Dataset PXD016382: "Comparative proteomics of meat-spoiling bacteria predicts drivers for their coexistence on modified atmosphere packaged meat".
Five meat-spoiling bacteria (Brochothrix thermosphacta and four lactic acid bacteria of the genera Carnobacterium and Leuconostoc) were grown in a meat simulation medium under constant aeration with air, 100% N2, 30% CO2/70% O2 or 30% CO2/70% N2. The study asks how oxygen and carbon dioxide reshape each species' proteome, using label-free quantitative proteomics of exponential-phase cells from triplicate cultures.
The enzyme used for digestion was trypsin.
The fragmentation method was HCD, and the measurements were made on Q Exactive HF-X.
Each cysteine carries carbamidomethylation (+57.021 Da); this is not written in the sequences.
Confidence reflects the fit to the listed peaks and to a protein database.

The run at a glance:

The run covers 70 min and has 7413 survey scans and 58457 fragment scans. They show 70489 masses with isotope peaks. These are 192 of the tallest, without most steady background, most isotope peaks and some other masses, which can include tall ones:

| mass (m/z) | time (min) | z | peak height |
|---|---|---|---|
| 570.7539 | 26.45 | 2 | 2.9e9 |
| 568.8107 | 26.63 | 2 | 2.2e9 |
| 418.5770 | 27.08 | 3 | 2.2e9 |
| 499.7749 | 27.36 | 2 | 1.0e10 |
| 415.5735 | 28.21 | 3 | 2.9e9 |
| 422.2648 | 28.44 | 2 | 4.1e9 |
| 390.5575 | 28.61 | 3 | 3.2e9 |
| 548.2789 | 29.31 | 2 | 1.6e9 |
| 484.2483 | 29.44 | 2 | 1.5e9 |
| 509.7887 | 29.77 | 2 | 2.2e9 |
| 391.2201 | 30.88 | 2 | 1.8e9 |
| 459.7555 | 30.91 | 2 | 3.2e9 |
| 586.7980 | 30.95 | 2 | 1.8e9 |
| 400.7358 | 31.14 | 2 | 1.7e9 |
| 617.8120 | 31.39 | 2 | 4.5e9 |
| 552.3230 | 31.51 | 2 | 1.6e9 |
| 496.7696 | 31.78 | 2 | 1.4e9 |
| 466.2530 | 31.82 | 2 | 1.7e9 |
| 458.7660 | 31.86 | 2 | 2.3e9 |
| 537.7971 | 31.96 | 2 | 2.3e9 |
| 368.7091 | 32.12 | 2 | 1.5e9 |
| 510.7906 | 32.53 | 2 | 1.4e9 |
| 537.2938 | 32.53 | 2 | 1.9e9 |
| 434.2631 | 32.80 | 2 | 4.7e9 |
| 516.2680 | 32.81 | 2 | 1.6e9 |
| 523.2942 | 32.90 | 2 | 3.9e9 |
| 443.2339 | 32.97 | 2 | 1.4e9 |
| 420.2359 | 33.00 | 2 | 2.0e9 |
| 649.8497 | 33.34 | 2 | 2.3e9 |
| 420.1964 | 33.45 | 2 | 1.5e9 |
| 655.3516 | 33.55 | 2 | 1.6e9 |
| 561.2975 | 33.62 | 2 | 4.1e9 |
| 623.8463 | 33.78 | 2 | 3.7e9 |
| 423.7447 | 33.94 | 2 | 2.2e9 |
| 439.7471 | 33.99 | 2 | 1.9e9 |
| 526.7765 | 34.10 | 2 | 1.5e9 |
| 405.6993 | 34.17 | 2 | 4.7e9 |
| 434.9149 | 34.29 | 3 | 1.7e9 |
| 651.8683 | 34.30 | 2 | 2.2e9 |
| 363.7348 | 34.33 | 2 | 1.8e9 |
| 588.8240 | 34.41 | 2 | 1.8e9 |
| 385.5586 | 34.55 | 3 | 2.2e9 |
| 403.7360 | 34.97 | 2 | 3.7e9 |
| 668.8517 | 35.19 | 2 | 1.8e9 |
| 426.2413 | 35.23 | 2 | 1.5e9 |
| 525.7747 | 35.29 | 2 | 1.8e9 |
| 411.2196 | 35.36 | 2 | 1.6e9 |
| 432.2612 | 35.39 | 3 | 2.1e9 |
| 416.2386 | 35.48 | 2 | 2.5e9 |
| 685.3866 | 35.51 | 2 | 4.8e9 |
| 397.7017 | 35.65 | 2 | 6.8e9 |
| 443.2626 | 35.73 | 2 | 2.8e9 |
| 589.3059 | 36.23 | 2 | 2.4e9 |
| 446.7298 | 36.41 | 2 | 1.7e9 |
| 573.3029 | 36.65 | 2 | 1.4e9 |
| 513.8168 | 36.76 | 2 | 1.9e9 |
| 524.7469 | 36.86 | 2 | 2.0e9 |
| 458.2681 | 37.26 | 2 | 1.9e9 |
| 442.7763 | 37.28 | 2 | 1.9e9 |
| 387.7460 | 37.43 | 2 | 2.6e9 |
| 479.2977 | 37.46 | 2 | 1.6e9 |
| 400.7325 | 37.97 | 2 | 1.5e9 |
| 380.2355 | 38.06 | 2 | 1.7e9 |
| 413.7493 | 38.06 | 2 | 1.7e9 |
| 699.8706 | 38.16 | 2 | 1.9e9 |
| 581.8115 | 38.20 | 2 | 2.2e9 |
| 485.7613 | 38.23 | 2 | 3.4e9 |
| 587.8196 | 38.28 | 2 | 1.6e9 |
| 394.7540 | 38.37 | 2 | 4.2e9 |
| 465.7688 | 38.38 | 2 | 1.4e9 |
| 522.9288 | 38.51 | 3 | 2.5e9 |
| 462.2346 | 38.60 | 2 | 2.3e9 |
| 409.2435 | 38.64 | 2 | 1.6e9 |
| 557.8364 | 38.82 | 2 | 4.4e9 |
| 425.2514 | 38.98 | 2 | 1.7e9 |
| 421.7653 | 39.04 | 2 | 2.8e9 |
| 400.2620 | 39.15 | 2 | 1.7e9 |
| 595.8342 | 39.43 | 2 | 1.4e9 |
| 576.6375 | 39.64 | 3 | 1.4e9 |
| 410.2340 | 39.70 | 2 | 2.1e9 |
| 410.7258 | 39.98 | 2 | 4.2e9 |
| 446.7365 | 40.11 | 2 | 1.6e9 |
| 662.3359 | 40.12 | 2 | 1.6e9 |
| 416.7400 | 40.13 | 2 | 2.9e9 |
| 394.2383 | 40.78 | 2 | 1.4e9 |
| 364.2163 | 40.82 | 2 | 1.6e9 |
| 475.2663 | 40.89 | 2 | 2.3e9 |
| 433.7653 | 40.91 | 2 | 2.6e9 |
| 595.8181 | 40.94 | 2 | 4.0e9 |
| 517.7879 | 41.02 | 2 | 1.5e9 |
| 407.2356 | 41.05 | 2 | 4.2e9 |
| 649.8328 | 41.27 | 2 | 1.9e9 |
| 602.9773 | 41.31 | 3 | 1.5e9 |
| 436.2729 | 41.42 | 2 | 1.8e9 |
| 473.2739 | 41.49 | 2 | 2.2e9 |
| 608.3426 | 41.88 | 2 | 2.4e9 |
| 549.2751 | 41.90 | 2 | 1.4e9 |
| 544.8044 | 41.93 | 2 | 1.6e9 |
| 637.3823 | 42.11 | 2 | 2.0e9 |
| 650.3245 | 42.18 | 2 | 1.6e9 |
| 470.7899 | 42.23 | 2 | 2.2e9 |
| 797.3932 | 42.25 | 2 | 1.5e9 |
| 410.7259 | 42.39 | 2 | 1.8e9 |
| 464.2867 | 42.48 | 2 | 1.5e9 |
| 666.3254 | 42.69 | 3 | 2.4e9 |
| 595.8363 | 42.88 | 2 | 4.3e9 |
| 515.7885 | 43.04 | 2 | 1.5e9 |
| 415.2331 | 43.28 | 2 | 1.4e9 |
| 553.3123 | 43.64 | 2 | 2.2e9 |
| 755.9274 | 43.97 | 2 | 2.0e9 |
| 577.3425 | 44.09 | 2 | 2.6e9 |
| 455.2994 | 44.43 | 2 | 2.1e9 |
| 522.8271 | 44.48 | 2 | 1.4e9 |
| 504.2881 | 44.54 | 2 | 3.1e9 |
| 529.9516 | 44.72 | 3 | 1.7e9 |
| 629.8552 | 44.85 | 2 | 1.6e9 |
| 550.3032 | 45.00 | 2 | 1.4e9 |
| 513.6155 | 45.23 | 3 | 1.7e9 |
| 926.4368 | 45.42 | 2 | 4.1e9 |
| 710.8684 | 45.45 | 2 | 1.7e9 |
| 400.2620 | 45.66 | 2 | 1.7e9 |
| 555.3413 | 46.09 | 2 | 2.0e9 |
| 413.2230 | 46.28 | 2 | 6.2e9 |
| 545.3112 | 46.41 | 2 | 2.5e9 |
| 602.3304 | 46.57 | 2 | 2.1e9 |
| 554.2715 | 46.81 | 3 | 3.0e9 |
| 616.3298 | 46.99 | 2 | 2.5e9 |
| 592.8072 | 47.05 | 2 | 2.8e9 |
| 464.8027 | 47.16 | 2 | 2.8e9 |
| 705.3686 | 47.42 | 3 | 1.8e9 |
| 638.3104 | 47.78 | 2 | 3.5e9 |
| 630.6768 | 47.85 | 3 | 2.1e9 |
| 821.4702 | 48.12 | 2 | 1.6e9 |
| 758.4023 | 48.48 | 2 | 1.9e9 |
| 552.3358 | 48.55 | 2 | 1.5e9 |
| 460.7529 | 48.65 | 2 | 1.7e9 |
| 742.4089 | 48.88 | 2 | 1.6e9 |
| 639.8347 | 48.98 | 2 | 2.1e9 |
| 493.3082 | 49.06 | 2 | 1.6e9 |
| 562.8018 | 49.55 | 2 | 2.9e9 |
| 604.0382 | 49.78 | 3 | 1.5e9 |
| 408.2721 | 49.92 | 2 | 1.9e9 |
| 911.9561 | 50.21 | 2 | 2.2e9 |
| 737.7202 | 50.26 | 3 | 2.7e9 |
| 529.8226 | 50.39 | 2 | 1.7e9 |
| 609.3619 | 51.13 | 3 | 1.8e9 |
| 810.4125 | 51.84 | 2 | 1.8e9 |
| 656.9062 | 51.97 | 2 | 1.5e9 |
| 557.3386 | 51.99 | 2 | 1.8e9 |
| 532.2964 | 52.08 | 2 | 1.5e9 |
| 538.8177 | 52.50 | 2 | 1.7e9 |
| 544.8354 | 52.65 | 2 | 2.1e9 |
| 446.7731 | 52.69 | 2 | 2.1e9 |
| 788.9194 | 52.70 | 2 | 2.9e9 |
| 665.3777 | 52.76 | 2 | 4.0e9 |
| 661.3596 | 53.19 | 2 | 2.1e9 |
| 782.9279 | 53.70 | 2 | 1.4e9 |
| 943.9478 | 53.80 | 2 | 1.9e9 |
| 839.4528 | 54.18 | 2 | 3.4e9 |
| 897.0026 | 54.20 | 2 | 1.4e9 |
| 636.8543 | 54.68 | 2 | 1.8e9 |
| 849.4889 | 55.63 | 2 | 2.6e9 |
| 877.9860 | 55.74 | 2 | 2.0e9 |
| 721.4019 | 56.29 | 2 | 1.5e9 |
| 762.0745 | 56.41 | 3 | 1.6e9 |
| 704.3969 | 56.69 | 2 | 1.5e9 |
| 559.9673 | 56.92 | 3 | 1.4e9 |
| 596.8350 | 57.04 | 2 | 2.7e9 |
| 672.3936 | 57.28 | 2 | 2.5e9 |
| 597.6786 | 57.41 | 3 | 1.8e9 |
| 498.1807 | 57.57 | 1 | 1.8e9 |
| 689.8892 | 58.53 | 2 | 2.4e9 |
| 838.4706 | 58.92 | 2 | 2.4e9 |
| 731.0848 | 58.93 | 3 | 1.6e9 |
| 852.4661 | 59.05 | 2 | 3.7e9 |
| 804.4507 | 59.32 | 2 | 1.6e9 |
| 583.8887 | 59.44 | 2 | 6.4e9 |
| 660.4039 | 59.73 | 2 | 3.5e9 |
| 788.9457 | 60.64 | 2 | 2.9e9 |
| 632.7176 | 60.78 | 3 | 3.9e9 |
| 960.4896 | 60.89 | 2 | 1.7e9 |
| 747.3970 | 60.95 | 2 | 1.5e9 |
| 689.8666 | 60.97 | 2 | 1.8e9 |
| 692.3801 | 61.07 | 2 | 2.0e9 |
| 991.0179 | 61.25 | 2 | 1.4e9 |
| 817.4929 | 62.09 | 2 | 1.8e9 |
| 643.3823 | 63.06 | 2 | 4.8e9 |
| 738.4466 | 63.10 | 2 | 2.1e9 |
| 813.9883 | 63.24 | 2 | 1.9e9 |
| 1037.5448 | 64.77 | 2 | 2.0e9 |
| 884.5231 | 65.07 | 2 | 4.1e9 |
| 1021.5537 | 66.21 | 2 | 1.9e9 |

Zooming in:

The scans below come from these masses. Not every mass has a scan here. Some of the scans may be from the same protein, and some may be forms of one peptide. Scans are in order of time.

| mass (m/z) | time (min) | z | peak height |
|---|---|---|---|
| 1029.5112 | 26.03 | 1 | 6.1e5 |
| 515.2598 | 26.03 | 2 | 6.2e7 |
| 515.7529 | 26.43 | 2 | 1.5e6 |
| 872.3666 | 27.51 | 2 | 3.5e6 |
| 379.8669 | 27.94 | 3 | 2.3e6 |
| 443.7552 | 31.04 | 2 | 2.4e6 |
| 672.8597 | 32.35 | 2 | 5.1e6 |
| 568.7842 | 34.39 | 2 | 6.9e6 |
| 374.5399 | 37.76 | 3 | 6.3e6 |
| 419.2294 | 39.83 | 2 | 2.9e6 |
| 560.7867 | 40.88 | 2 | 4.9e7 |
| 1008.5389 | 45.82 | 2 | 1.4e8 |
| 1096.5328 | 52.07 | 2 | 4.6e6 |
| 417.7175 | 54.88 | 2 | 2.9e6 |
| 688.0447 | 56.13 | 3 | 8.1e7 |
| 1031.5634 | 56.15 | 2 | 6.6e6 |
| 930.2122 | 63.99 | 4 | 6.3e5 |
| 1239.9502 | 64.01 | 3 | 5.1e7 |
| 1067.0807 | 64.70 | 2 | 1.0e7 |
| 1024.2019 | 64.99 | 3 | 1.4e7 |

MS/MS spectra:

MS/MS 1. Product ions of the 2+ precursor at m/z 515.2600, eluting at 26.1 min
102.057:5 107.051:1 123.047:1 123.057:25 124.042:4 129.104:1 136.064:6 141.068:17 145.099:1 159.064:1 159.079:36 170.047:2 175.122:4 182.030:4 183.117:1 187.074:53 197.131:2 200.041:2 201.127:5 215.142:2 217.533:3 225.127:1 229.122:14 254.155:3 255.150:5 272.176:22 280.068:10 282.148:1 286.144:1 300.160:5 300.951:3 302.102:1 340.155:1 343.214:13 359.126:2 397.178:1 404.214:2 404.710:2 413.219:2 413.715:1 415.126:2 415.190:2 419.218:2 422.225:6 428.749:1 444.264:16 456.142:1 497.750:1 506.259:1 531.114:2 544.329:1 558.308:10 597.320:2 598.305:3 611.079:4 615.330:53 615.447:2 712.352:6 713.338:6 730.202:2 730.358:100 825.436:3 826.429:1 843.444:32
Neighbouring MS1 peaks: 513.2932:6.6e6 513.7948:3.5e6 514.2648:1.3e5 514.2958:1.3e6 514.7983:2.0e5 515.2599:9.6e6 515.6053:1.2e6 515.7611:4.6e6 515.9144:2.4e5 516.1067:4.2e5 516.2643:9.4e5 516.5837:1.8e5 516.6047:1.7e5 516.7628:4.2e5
First choice: GEIDGNTAPR, 99%
Source protein: Anti-sigma factor antagonist (rsbV, A0A1D2K883)
Ions assigned: E immonium 102.06, a2 159.08, y1 175.12, b2 187.07, int. ID-CO 201.13, int. ID 229.12, y2-NH3 255.15, y2 272.18, b3-H2O 282.15, int. IDG 286.14, b3 300.16, y3 343.21, b4-H2O 397.18, y8-H2O^2 413.22, y8-NH3^2 413.72, b4 415.19, y8^2 422.23, y4 444.26, precursor-H2O^2 506.26, y5 558.31, y6-H2O 597.32, y6-NH3 598.31, y6 615.33, y7-H2O 712.35, y7-NH3 713.34, y7 730.36, y8-H2O 825.44, y8 843.44

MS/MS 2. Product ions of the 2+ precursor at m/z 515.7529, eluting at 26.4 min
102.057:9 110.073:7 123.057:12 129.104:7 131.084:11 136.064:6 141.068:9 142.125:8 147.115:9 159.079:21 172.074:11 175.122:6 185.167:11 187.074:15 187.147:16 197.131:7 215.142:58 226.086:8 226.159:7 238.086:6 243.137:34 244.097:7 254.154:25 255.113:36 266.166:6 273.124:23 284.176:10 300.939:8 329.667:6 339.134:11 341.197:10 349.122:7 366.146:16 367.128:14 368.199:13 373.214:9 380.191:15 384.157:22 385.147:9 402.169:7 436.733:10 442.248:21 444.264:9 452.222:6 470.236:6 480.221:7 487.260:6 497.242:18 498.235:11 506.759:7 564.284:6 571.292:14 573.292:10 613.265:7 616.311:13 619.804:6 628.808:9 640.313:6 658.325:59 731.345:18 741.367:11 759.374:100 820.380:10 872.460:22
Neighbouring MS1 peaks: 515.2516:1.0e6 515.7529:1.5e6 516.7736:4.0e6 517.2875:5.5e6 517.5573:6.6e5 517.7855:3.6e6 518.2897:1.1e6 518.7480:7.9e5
Relative to scan 1, this peptide measures about 0.99 Da heavier. Shared peaks include that scan's b2, y1 and y4. Shifted by that mass: that scan's y6 to 616.31, y7 to 731.35.
First choice: GEIDGN(deam)TAPR, 80%
Source protein: Anti-sigma factor antagonist (rsbV, A0A1D2K883), if the peptide is right
Ions assigned: E immonium 102.06, a2 159.08, y1 175.12, b2 187.07, y4 444.26, y6 616.31, y7 731.35

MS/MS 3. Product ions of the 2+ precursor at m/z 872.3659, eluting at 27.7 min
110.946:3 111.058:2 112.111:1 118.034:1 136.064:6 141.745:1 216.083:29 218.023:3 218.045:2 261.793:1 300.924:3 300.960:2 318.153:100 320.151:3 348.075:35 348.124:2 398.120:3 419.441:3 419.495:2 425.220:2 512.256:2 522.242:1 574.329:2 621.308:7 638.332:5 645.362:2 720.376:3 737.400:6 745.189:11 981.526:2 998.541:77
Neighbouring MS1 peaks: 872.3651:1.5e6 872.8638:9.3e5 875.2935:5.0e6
First choice: unassigned

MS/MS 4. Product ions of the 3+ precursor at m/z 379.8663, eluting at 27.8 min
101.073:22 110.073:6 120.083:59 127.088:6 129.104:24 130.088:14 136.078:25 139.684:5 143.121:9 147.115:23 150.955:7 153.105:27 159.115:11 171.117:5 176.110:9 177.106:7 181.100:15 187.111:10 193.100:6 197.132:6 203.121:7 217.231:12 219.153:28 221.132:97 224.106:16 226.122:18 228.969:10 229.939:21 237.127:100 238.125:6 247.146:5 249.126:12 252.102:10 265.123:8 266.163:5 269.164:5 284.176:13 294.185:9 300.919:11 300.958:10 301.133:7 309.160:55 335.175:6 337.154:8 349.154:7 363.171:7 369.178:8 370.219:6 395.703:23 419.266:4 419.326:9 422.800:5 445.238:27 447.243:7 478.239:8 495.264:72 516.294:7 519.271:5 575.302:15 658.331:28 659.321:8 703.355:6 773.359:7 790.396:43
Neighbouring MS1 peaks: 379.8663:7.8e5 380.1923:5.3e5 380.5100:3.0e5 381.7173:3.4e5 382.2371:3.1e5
First choice: TFVSQQYHK, 99%
Source protein: Ethanolamine reactivating factor for ammonia lyase eutBC (eutA, A0A2X0QHV2)
Ions assigned: Q immonium 101.07, H immonium 110.07, F immonium 120.08, y1-H2O 129.10, y1-NH3 130.09, Y immonium 136.08, y1 147.12, a2 221.13, b2 249.13, y2-H2O 266.16, y2 284.18, y6^2 395.70, y7^2 445.24, y3 447.24, y4 575.30, y5 703.36, y6 790.40

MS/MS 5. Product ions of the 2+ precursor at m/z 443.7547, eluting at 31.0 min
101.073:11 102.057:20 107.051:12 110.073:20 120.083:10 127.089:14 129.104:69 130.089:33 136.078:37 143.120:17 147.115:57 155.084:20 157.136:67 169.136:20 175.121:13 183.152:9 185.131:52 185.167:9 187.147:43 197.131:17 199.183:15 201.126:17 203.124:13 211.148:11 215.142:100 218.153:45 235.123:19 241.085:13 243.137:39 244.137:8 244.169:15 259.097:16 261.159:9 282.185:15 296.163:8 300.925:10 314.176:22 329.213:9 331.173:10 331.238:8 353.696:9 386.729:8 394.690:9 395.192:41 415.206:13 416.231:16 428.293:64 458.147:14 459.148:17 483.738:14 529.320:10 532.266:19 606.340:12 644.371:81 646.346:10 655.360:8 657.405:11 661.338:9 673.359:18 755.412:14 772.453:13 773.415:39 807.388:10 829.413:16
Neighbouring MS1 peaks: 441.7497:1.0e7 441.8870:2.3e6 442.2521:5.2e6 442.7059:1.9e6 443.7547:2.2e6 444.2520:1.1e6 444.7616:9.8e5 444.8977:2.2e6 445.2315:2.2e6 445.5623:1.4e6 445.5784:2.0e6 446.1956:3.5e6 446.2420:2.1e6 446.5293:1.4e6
First choice: LESEPLAK, 95%
Source protein: Ethanolamine reactivating factor for ammonia lyase eutBC (eutA, A0A2X0QHV2)
Ions assigned: E immonium 102.06, y1-H2O 129.10, y1-NH3 130.09, y1 147.12, y2-NH3 201.13, a2 215.14, y2 218.15, b2 243.14, int. PLA 282.19, y6-NH3^2 314.18, y3 331.24, y4 428.29, y6 644.37, y7-H2O 755.41, y7 773.42

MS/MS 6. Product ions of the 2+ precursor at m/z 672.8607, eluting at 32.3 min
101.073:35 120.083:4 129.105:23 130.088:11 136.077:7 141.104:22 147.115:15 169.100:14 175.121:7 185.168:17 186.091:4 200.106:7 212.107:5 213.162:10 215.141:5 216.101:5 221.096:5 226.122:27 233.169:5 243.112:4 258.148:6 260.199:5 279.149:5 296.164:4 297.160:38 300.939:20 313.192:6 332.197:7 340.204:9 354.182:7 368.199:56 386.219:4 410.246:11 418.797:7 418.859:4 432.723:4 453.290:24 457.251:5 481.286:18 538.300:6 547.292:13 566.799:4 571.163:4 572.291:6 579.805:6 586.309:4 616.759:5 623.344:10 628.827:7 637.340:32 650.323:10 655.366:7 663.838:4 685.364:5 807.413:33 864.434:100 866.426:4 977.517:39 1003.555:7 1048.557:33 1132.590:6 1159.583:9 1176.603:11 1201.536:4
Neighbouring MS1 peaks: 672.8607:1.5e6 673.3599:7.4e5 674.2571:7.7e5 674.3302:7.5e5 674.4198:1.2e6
First choice: APQAIGPYSQGQK, 99%
Source protein: RidA family protein (CNY62_01245, A0A1D2LZJ1)
Ions assigned: Q immonium 101.07, y1-H2O 129.11, y1-NH3 130.09, Y immonium 136.08, a2 141.10, y1 147.12, b2 169.10, int. QG 186.09, int. QA 200.11, int. SQ 216.10, int. PQ 226.12, y2-NH3 258.15, b3-H2O 279.15, b3 297.16, int. QAI 313.19, y3 332.20, a4 340.20, b4 368.20, int. PQAI 410.25, y8^2 432.72, a5 453.29, b5 481.29, y5 547.29, y11-H2O^2 579.81, y12-NH3^2 628.83, y12^2 637.34, y7 807.41, y8 864.43, y9 977.52, y10 1048.56, y11-NH3 1159.58

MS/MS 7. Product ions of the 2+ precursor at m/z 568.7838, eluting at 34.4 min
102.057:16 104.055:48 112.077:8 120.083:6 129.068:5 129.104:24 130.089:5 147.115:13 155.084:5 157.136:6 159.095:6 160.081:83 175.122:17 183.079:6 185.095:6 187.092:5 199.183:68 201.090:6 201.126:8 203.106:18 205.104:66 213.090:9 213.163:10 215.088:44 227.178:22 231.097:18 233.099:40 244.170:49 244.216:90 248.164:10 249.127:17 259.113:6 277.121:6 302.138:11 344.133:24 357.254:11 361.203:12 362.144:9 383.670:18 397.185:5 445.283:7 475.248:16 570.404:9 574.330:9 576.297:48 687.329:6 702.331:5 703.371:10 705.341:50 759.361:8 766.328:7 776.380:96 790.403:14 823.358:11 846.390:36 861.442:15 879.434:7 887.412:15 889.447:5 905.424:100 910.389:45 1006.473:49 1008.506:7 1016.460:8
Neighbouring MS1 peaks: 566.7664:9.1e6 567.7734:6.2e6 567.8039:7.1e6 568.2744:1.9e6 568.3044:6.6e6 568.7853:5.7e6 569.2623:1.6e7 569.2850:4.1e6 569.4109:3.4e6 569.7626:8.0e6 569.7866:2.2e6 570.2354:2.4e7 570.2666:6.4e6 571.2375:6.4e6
First choice: IISGPEMM(ox)SR, 45%; alternatively IISGPEM(ox)MSR, 45%
Localization is not certain.
Source protein: Ribonuclease J (rnjB, A0A1D2KR52)
Ions assigned, assuming the first: E immonium 102.06, M immonium 104.06, y1 175.12, a2 199.18, b2 227.18, y6^2 383.67, y6-CH4SO 702.33, y7-CH4SO 759.36, y6 766.33, y7 823.36, y8-CH4SO 846.39, y8 910.39
Likely interfering peptide: MTEAETNWR, 2+, precursor 569.26. Ions: b2 233.10, y2 361.20, b3 362.14, y3 475.25, y4 576.30, y5 705.34, y6 776.38, y7 905.42, y8 1006.47

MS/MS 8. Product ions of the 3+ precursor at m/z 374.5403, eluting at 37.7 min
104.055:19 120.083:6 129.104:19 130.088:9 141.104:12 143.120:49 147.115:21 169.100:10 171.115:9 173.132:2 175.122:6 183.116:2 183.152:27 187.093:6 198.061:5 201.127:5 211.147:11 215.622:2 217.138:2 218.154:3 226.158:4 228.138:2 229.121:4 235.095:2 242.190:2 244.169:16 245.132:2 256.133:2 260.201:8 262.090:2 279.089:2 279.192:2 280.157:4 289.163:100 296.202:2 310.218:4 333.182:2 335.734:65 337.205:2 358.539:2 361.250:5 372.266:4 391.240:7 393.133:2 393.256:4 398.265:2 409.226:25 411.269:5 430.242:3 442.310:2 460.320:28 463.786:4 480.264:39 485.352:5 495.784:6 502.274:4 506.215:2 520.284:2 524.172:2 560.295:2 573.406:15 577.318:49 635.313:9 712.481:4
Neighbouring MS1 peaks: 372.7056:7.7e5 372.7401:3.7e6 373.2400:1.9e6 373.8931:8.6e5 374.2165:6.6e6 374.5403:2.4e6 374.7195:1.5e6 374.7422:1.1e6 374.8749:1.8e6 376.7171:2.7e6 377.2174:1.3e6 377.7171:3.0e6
First choice: MMM(ox)NLLKPK, 45%; alternatively MM(ox)MNLLKPK, 35%
Localization is not certain.
Source protein: Ribonuclease J (rnjB, A0A1D2KR52)
Ions assigned, assuming the first: M immonium 104.06, y1-H2O 129.10, y1-NH3 130.09, y1 147.12, y2-H2O 226.16, a2 235.10, y2 244.17, y3 372.27, y8-CH4SO^2 463.79, y4 485.35, y8^2 495.78, b4 524.17, y6 712.48

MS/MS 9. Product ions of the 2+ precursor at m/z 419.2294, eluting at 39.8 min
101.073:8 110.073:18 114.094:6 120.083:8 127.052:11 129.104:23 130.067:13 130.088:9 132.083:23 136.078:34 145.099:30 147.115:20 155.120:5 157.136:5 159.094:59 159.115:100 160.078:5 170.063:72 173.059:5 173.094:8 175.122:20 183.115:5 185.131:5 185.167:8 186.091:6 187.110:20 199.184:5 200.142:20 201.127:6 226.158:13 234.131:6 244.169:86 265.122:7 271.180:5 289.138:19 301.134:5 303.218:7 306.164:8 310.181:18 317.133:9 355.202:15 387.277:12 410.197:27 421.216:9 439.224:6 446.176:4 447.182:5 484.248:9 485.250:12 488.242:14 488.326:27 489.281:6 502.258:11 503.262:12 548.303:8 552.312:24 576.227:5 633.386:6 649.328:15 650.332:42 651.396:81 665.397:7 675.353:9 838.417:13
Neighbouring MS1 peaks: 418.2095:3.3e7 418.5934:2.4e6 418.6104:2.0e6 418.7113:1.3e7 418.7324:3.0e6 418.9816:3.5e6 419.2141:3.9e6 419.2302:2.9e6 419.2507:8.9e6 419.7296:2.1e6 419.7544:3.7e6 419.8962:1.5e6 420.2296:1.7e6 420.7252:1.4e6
First choice: GDILEYK, 90%
Source protein: Ribonuclease J (rnjB, A0A1D2KR52)
Ions assigned: y1-H2O 129.10, y1-NH3 130.09, Y immonium 136.08, y1 147.12, b2 173.06, y2 310.18, y3-H2O 421.22, y3 439.22, y4 552.31, y5 665.40

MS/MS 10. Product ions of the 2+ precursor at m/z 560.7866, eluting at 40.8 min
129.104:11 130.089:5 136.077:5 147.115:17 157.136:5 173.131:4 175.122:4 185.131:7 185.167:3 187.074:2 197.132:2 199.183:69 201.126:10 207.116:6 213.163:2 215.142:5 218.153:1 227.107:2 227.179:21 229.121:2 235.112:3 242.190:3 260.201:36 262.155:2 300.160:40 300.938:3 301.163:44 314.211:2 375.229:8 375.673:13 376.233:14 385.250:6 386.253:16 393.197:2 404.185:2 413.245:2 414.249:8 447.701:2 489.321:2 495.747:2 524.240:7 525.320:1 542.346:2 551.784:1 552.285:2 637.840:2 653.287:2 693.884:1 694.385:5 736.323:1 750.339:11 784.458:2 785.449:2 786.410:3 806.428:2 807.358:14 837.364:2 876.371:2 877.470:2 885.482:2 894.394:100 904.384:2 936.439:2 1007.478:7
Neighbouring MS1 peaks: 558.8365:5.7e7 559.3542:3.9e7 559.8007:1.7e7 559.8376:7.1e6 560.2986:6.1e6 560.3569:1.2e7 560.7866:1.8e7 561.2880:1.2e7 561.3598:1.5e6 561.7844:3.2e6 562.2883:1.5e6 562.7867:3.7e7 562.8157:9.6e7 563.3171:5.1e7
First choice: IISGPEMMSR, 99%
Source protein: Ribonuclease J (rnjB, A0A1D2KR52)
Ions assigned: int. IS-CO 173.13, y1 175.12, a2 199.18, int. IS 201.13, int. PE 227.11, b2 227.18, y2 262.16, b3 314.21, y6^2 375.67, y3 393.20, y7^2 404.19, y8^2 447.70, y4 524.24, precursor-H2O^2 551.78, precursor-H2O^2 isotope 552.29, y5 653.29, y6 750.34, y7 807.36, y8 894.39, y9 1007.48

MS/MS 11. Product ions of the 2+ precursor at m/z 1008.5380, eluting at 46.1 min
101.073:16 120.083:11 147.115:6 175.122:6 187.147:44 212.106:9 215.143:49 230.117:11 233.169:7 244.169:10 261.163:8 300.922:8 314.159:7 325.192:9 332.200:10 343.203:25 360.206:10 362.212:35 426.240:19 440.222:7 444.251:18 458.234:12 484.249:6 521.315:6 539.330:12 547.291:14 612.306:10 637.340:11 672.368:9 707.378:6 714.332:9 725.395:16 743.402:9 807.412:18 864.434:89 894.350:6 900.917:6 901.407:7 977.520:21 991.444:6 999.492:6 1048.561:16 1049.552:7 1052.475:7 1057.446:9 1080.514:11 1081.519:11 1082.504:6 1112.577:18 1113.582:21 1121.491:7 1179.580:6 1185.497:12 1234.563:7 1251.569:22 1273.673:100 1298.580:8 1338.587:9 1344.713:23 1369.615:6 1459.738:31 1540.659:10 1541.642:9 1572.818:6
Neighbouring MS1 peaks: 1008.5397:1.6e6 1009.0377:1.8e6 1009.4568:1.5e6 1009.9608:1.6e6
Relative to scan 6, the neutral mass is about 671.35 Da heavier. Recurring here: scan 6's y1, y3, y5, y7, y8, y9, y10 and y12^2.
First choice: TIQTLDAPQAIGPYSQGQK, 99%
Source protein: RidA family protein (CNY62_01245, A0A1D2LZJ1)
Ions assigned: Q immonium 101.07, y1 147.12, a2 187.15, int. QT-H2O 212.11, b2 215.14, int. QT 230.12, b3-H2O 325.19, y3 332.20, b3 343.20, b4-H2O 426.24, b4 444.25, int. QTLD 458.23, b5-H2O 539.33, y5 547.29, y12^2 637.34, b6 672.37, b7-H2O 725.40, b7 743.40, y7 807.41, y8 864.43, y9 977.52, y10 1048.56, y12 1273.67, y13 1344.71, y14 1459.74, y15 1572.82
Likely interfering peptide: TLFLSDSPYNYSNNHDK, 2+, precursor 1007.98. Ions: b3 362.21, y6 714.33, y8 991.44, y11 1338.59, y13 1540.66

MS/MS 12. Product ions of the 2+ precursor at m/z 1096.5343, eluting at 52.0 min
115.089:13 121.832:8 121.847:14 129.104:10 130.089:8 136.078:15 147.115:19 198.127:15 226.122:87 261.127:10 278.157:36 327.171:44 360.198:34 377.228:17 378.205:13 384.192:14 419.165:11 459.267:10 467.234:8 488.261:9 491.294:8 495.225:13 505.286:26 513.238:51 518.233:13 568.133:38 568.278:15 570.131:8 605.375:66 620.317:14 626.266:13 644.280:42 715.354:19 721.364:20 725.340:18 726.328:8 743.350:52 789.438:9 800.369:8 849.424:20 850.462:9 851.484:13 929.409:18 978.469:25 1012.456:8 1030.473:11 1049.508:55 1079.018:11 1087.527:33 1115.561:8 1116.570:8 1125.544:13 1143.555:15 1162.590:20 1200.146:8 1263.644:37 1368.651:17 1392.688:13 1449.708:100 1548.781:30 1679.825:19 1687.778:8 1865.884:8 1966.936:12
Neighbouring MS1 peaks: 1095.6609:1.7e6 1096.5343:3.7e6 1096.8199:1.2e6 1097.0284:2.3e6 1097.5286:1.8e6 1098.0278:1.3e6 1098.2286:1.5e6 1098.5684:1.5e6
First choice: PQTGEMVGETIAEQTDQVMK, 99%
Source protein: RidA family protein (CNY62_01245, A0A1D2LZJ1)
Ions assigned: y1-H2O 129.10, y1-NH3 130.09, y1 147.12, a2 198.13, b2 226.12, y2-NH3 261.13, y2 278.16, b3 327.17, y3-NH3 360.20, y3 377.23, b4 384.19, int. TGEM 419.17, y4-NH3 488.26, b5-H2O 495.23, y4 505.29, b5 513.24, y5 620.32, b6-H2O 626.27, b6 644.28, a7 715.35, y6 721.36, b7-H2O 725.34, b7-NH3 726.33, b7 743.35, b8 800.37, y7 849.42, b9 929.41, y8 978.47, b10-H2O 1012.46, b10 1030.47, y9 1049.51, precursor-H2O^2 1087.53, a11 1115.56, a11 isotope 1116.57, b11-H2O 1125.54, b11 1143.56, y10 1162.59, y11 1263.64, y12 1392.69, y13 1449.71, y14 1548.78, y15 1679.83, b16 1687.78, y17 1865.88, y18 1966.94

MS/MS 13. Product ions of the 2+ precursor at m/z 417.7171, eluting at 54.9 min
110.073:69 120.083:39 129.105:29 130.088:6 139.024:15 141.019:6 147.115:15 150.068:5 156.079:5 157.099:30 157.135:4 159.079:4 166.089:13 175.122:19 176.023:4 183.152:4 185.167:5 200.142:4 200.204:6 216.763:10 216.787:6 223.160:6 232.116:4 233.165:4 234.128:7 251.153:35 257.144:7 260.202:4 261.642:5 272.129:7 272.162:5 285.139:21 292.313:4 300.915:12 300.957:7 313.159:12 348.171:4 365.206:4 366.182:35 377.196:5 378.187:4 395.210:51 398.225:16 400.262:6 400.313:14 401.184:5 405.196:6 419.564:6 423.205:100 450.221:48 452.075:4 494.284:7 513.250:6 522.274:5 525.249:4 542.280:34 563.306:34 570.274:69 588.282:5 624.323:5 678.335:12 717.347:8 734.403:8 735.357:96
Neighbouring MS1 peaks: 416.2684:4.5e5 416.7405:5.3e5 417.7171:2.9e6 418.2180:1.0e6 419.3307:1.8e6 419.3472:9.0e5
First choice: VGDLHFF, 99%
Source protein: RidA family protein (CNY62_01245, A0A1D2LZJ1)
Ions assigned: H immonium 110.07, F immonium 120.08, a2 129.11, b2 157.10, y1 166.09, b5^2 261.64, b3 272.13, y2 313.16, int. DLH 366.18, int. LHF 398.23, int. GDLH 423.21, y3 450.22, int. DLHF 513.25, b5 522.27, y4 563.31, y5 678.34, y6-H2O 717.35, y6 735.36

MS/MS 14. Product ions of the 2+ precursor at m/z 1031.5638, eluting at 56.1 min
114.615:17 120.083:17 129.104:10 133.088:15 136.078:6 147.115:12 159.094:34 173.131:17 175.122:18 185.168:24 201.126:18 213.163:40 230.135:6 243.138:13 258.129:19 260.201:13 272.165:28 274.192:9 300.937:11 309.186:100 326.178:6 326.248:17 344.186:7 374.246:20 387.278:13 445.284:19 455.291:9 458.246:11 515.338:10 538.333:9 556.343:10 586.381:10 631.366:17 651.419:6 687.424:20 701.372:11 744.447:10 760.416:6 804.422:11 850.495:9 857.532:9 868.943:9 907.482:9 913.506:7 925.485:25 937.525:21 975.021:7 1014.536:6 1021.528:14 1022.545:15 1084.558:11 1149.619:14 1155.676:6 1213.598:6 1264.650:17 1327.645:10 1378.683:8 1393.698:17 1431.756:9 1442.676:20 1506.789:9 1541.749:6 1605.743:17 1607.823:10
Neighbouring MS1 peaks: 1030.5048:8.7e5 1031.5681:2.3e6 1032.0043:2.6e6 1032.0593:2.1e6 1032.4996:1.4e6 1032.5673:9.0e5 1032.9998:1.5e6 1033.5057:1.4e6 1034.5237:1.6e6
First choice: IVLETLEDKNFEWANLK, 99%
Source protein: Ribonuclease J (rnjB, A0A1D2KR52)
Ions assigned: F immonium 120.08, y1-H2O 129.10, y1 147.12, W immonium 159.09, a2 185.17, b2 213.16, int. LE 243.14, int. WA 258.13, y2 260.20, int. LET-H2O 326.18, b3 326.25, int. LET 344.19, y3 374.25, y4 445.28, b4 455.29, b5-H2O 538.33, b5 556.34, y5 631.37, b6-H2O 651.42, y6 760.42, y13^2 804.42, y14^2 868.94, y7 907.48, b8 913.51, y15^2 925.49, y16^2 975.02, y8 1021.53, precursor-H2O^2 1022.55, y9 1149.62, y10 1264.65, y11 1393.70, b12 1431.76, y12 1506.79, y13 1607.82
Likely interfering peptide: TVAWYDNEM(ox)SYTAQLVR, 2+, precursor 1032.00. Ions: y1 175.12, b2 201.13, b3 272.17, y2 274.19, y3 387.28, b4 458.25, y4 515.34, y6 687.42, y7 850.50, y8 937.53, y9 1084.56, y11 1327.65, y12 1442.68, y13 1605.74

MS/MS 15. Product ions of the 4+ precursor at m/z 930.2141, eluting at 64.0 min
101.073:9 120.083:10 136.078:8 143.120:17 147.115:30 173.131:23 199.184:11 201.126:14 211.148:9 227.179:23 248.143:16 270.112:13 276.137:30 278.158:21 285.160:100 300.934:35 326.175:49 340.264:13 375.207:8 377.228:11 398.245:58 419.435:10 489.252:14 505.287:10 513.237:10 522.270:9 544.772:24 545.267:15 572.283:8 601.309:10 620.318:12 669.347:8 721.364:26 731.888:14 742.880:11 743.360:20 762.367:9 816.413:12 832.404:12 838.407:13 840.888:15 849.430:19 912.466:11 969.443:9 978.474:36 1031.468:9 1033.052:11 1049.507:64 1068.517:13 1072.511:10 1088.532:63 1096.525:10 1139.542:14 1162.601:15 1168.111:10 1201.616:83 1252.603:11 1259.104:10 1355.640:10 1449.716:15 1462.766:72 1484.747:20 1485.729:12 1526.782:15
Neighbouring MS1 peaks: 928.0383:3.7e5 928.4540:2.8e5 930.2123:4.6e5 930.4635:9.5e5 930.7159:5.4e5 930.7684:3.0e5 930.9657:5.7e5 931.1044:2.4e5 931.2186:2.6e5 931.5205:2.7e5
Against scan 12, the neutral mass is about 1525.77 Da heavier. Shared peaks include that scan's y4, y5, y6, y7, y8, y9, y10 and y13.
First choice: VGDLHFFSGQIPLDPQTGEMVGETIAEQTDQVMK, 90%
Source protein: RidA family protein (CNY62_01245, A0A1D2LZJ1)
Ions assigned: Q immonium 101.07, F immonium 120.08, y1 147.12, y2 278.16, b6-H2O^2 326.18, y3 377.23, y4 505.29, int. PQTGE 513.24, b5 522.27, b10^2 544.77, b11^2 601.31, y5 620.32, b6 669.35, y6 721.36, b7 816.41, y7-NH3 832.40, y7 849.43, y8 978.47, y9 1049.51, b10 1088.53, y20^2 1096.53, y10 1162.60, b11 1201.62, y23^2 1259.10, y13 1449.72, b14 1526.78

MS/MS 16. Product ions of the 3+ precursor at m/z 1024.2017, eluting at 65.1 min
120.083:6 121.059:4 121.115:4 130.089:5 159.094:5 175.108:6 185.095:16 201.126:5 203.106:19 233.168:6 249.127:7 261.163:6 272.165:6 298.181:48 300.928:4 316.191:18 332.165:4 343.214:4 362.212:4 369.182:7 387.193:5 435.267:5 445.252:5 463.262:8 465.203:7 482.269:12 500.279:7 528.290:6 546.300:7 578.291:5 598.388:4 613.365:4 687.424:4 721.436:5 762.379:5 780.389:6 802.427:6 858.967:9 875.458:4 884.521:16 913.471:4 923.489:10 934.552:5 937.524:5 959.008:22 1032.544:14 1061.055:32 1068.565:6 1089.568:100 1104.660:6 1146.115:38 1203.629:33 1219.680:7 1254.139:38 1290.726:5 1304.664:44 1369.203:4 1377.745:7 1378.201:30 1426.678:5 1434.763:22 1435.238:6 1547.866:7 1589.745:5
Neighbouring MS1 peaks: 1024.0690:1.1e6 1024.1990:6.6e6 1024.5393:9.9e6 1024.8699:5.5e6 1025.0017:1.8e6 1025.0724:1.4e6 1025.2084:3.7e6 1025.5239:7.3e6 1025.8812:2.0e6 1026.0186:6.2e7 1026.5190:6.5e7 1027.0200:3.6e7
First choice: TTIFTTDLGGFAELNEAYSAALGEVRPAR, 99%
Source protein: RidA family protein (CNY62_01245, A0A1D2LZJ1)
Ions assigned: F immonium 120.08, a2 175.11, b2-H2O 185.10, b2 203.11, int. IF-CO 233.17, int. FT 249.13, int. IF 261.16, b3-H2O 298.18, b3 316.19, y3 343.21, int. TIF 362.21, int. TDLG 387.19, a4 435.27, b4-H2O 445.25, b4 463.26, int. FTTD 465.20, b5-H2O 546.30, y5 598.39, b7-H2O 762.38, b7 780.39, y15^2 802.43, y16^2 858.97, b8-H2O 875.46, y17^2 923.49, y18^2 959.01, y19^2 1032.54, y20^2 1061.06, y21^2 1089.57, y22^2 1146.12, y23^2 1203.63, y24^2 1254.14, y25^2 1304.66, y26-H2O^2 1369.20, y26^2 1378.20, y27^2 1434.76
Likely interfering peptide: TVAWYDNEMSYTAQLVR, 2+, precursor 1024.00. Ions: b2 201.13, b3 272.17, y6 687.42, y8 937.52, y9 1068.57, y12 1426.68, y13 1589.75

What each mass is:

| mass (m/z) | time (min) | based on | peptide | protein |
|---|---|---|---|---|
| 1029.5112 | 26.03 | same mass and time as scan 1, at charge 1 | GEIDGNTAPR | rsbV |
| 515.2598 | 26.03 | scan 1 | GEIDGNTAPR | rsbV |
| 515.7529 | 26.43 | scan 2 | GEIDGN(deam)TAPR (uncertain) | rsbV, if the peptide is right |
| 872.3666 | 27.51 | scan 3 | unknown | - |
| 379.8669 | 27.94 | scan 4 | TFVSQQYHK | eutA |
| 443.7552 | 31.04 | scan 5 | LESEPLAK | eutA |
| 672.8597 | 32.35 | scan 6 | APQAIGPYSQGQK | RidA family protein (A0A1D2LZJ1) |
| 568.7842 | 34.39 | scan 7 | IISGPEMM(ox)SR (site uncertain) | rnjB |
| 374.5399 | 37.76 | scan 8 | MMM(ox)NLLKPK (site uncertain) | rnjB |
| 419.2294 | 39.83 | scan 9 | GDILEYK | rnjB |
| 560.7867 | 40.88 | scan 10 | IISGPEMMSR | rnjB |
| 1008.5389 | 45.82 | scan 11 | TIQTLDAPQAIGPYSQGQK | RidA family protein (A0A1D2LZJ1) |
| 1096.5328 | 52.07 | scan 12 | PQTGEMVGETIAEQTDQVMK | RidA family protein (A0A1D2LZJ1) |
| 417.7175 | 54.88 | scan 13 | VGDLHFF | RidA family protein (A0A1D2LZJ1) |
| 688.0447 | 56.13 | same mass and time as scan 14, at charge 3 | IVLETLEDKNFEWANLK | rnjB |
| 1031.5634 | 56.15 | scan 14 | IVLETLEDKNFEWANLK | rnjB |
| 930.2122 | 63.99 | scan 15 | VGDLHFFSGQIPLDPQTGEMVGETIAEQTDQVMK | RidA family protein (A0A1D2LZJ1) |
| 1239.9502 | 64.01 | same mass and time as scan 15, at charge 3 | VGDLHFFSGQIPLDPQTGEMVGETIAEQTDQVMK | RidA family protein (A0A1D2LZJ1) |
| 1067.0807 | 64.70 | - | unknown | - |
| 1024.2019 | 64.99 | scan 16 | TTIFTTDLGGFAELNEAYSAALGEVRPAR | RidA family protein (A0A1D2LZJ1) |

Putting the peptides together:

- Scans 4 and 5: 2 peptides of Ethanolamine reactivating factor for ammonia lyase eutBC (eutA, A0A2X0QHV2). These scans cover residues 69-77 and 353-360 of its 476 residues.
- Scans 6, 11, 12, 13, 15 and 16: 6 peptides of RidA family protein (CNY62_01245, A0A1D2LZJ1). These scans cover residues 3-55 and 74-102 of its 126 residues.
- Scans 7, 8, 9, 10 and 14: 4 peptides of Ribonuclease J (rnjB, A0A1D2KR52). These scans cover residues 378-386, 421-427, 482-491 and 513-529 of its 558 residues.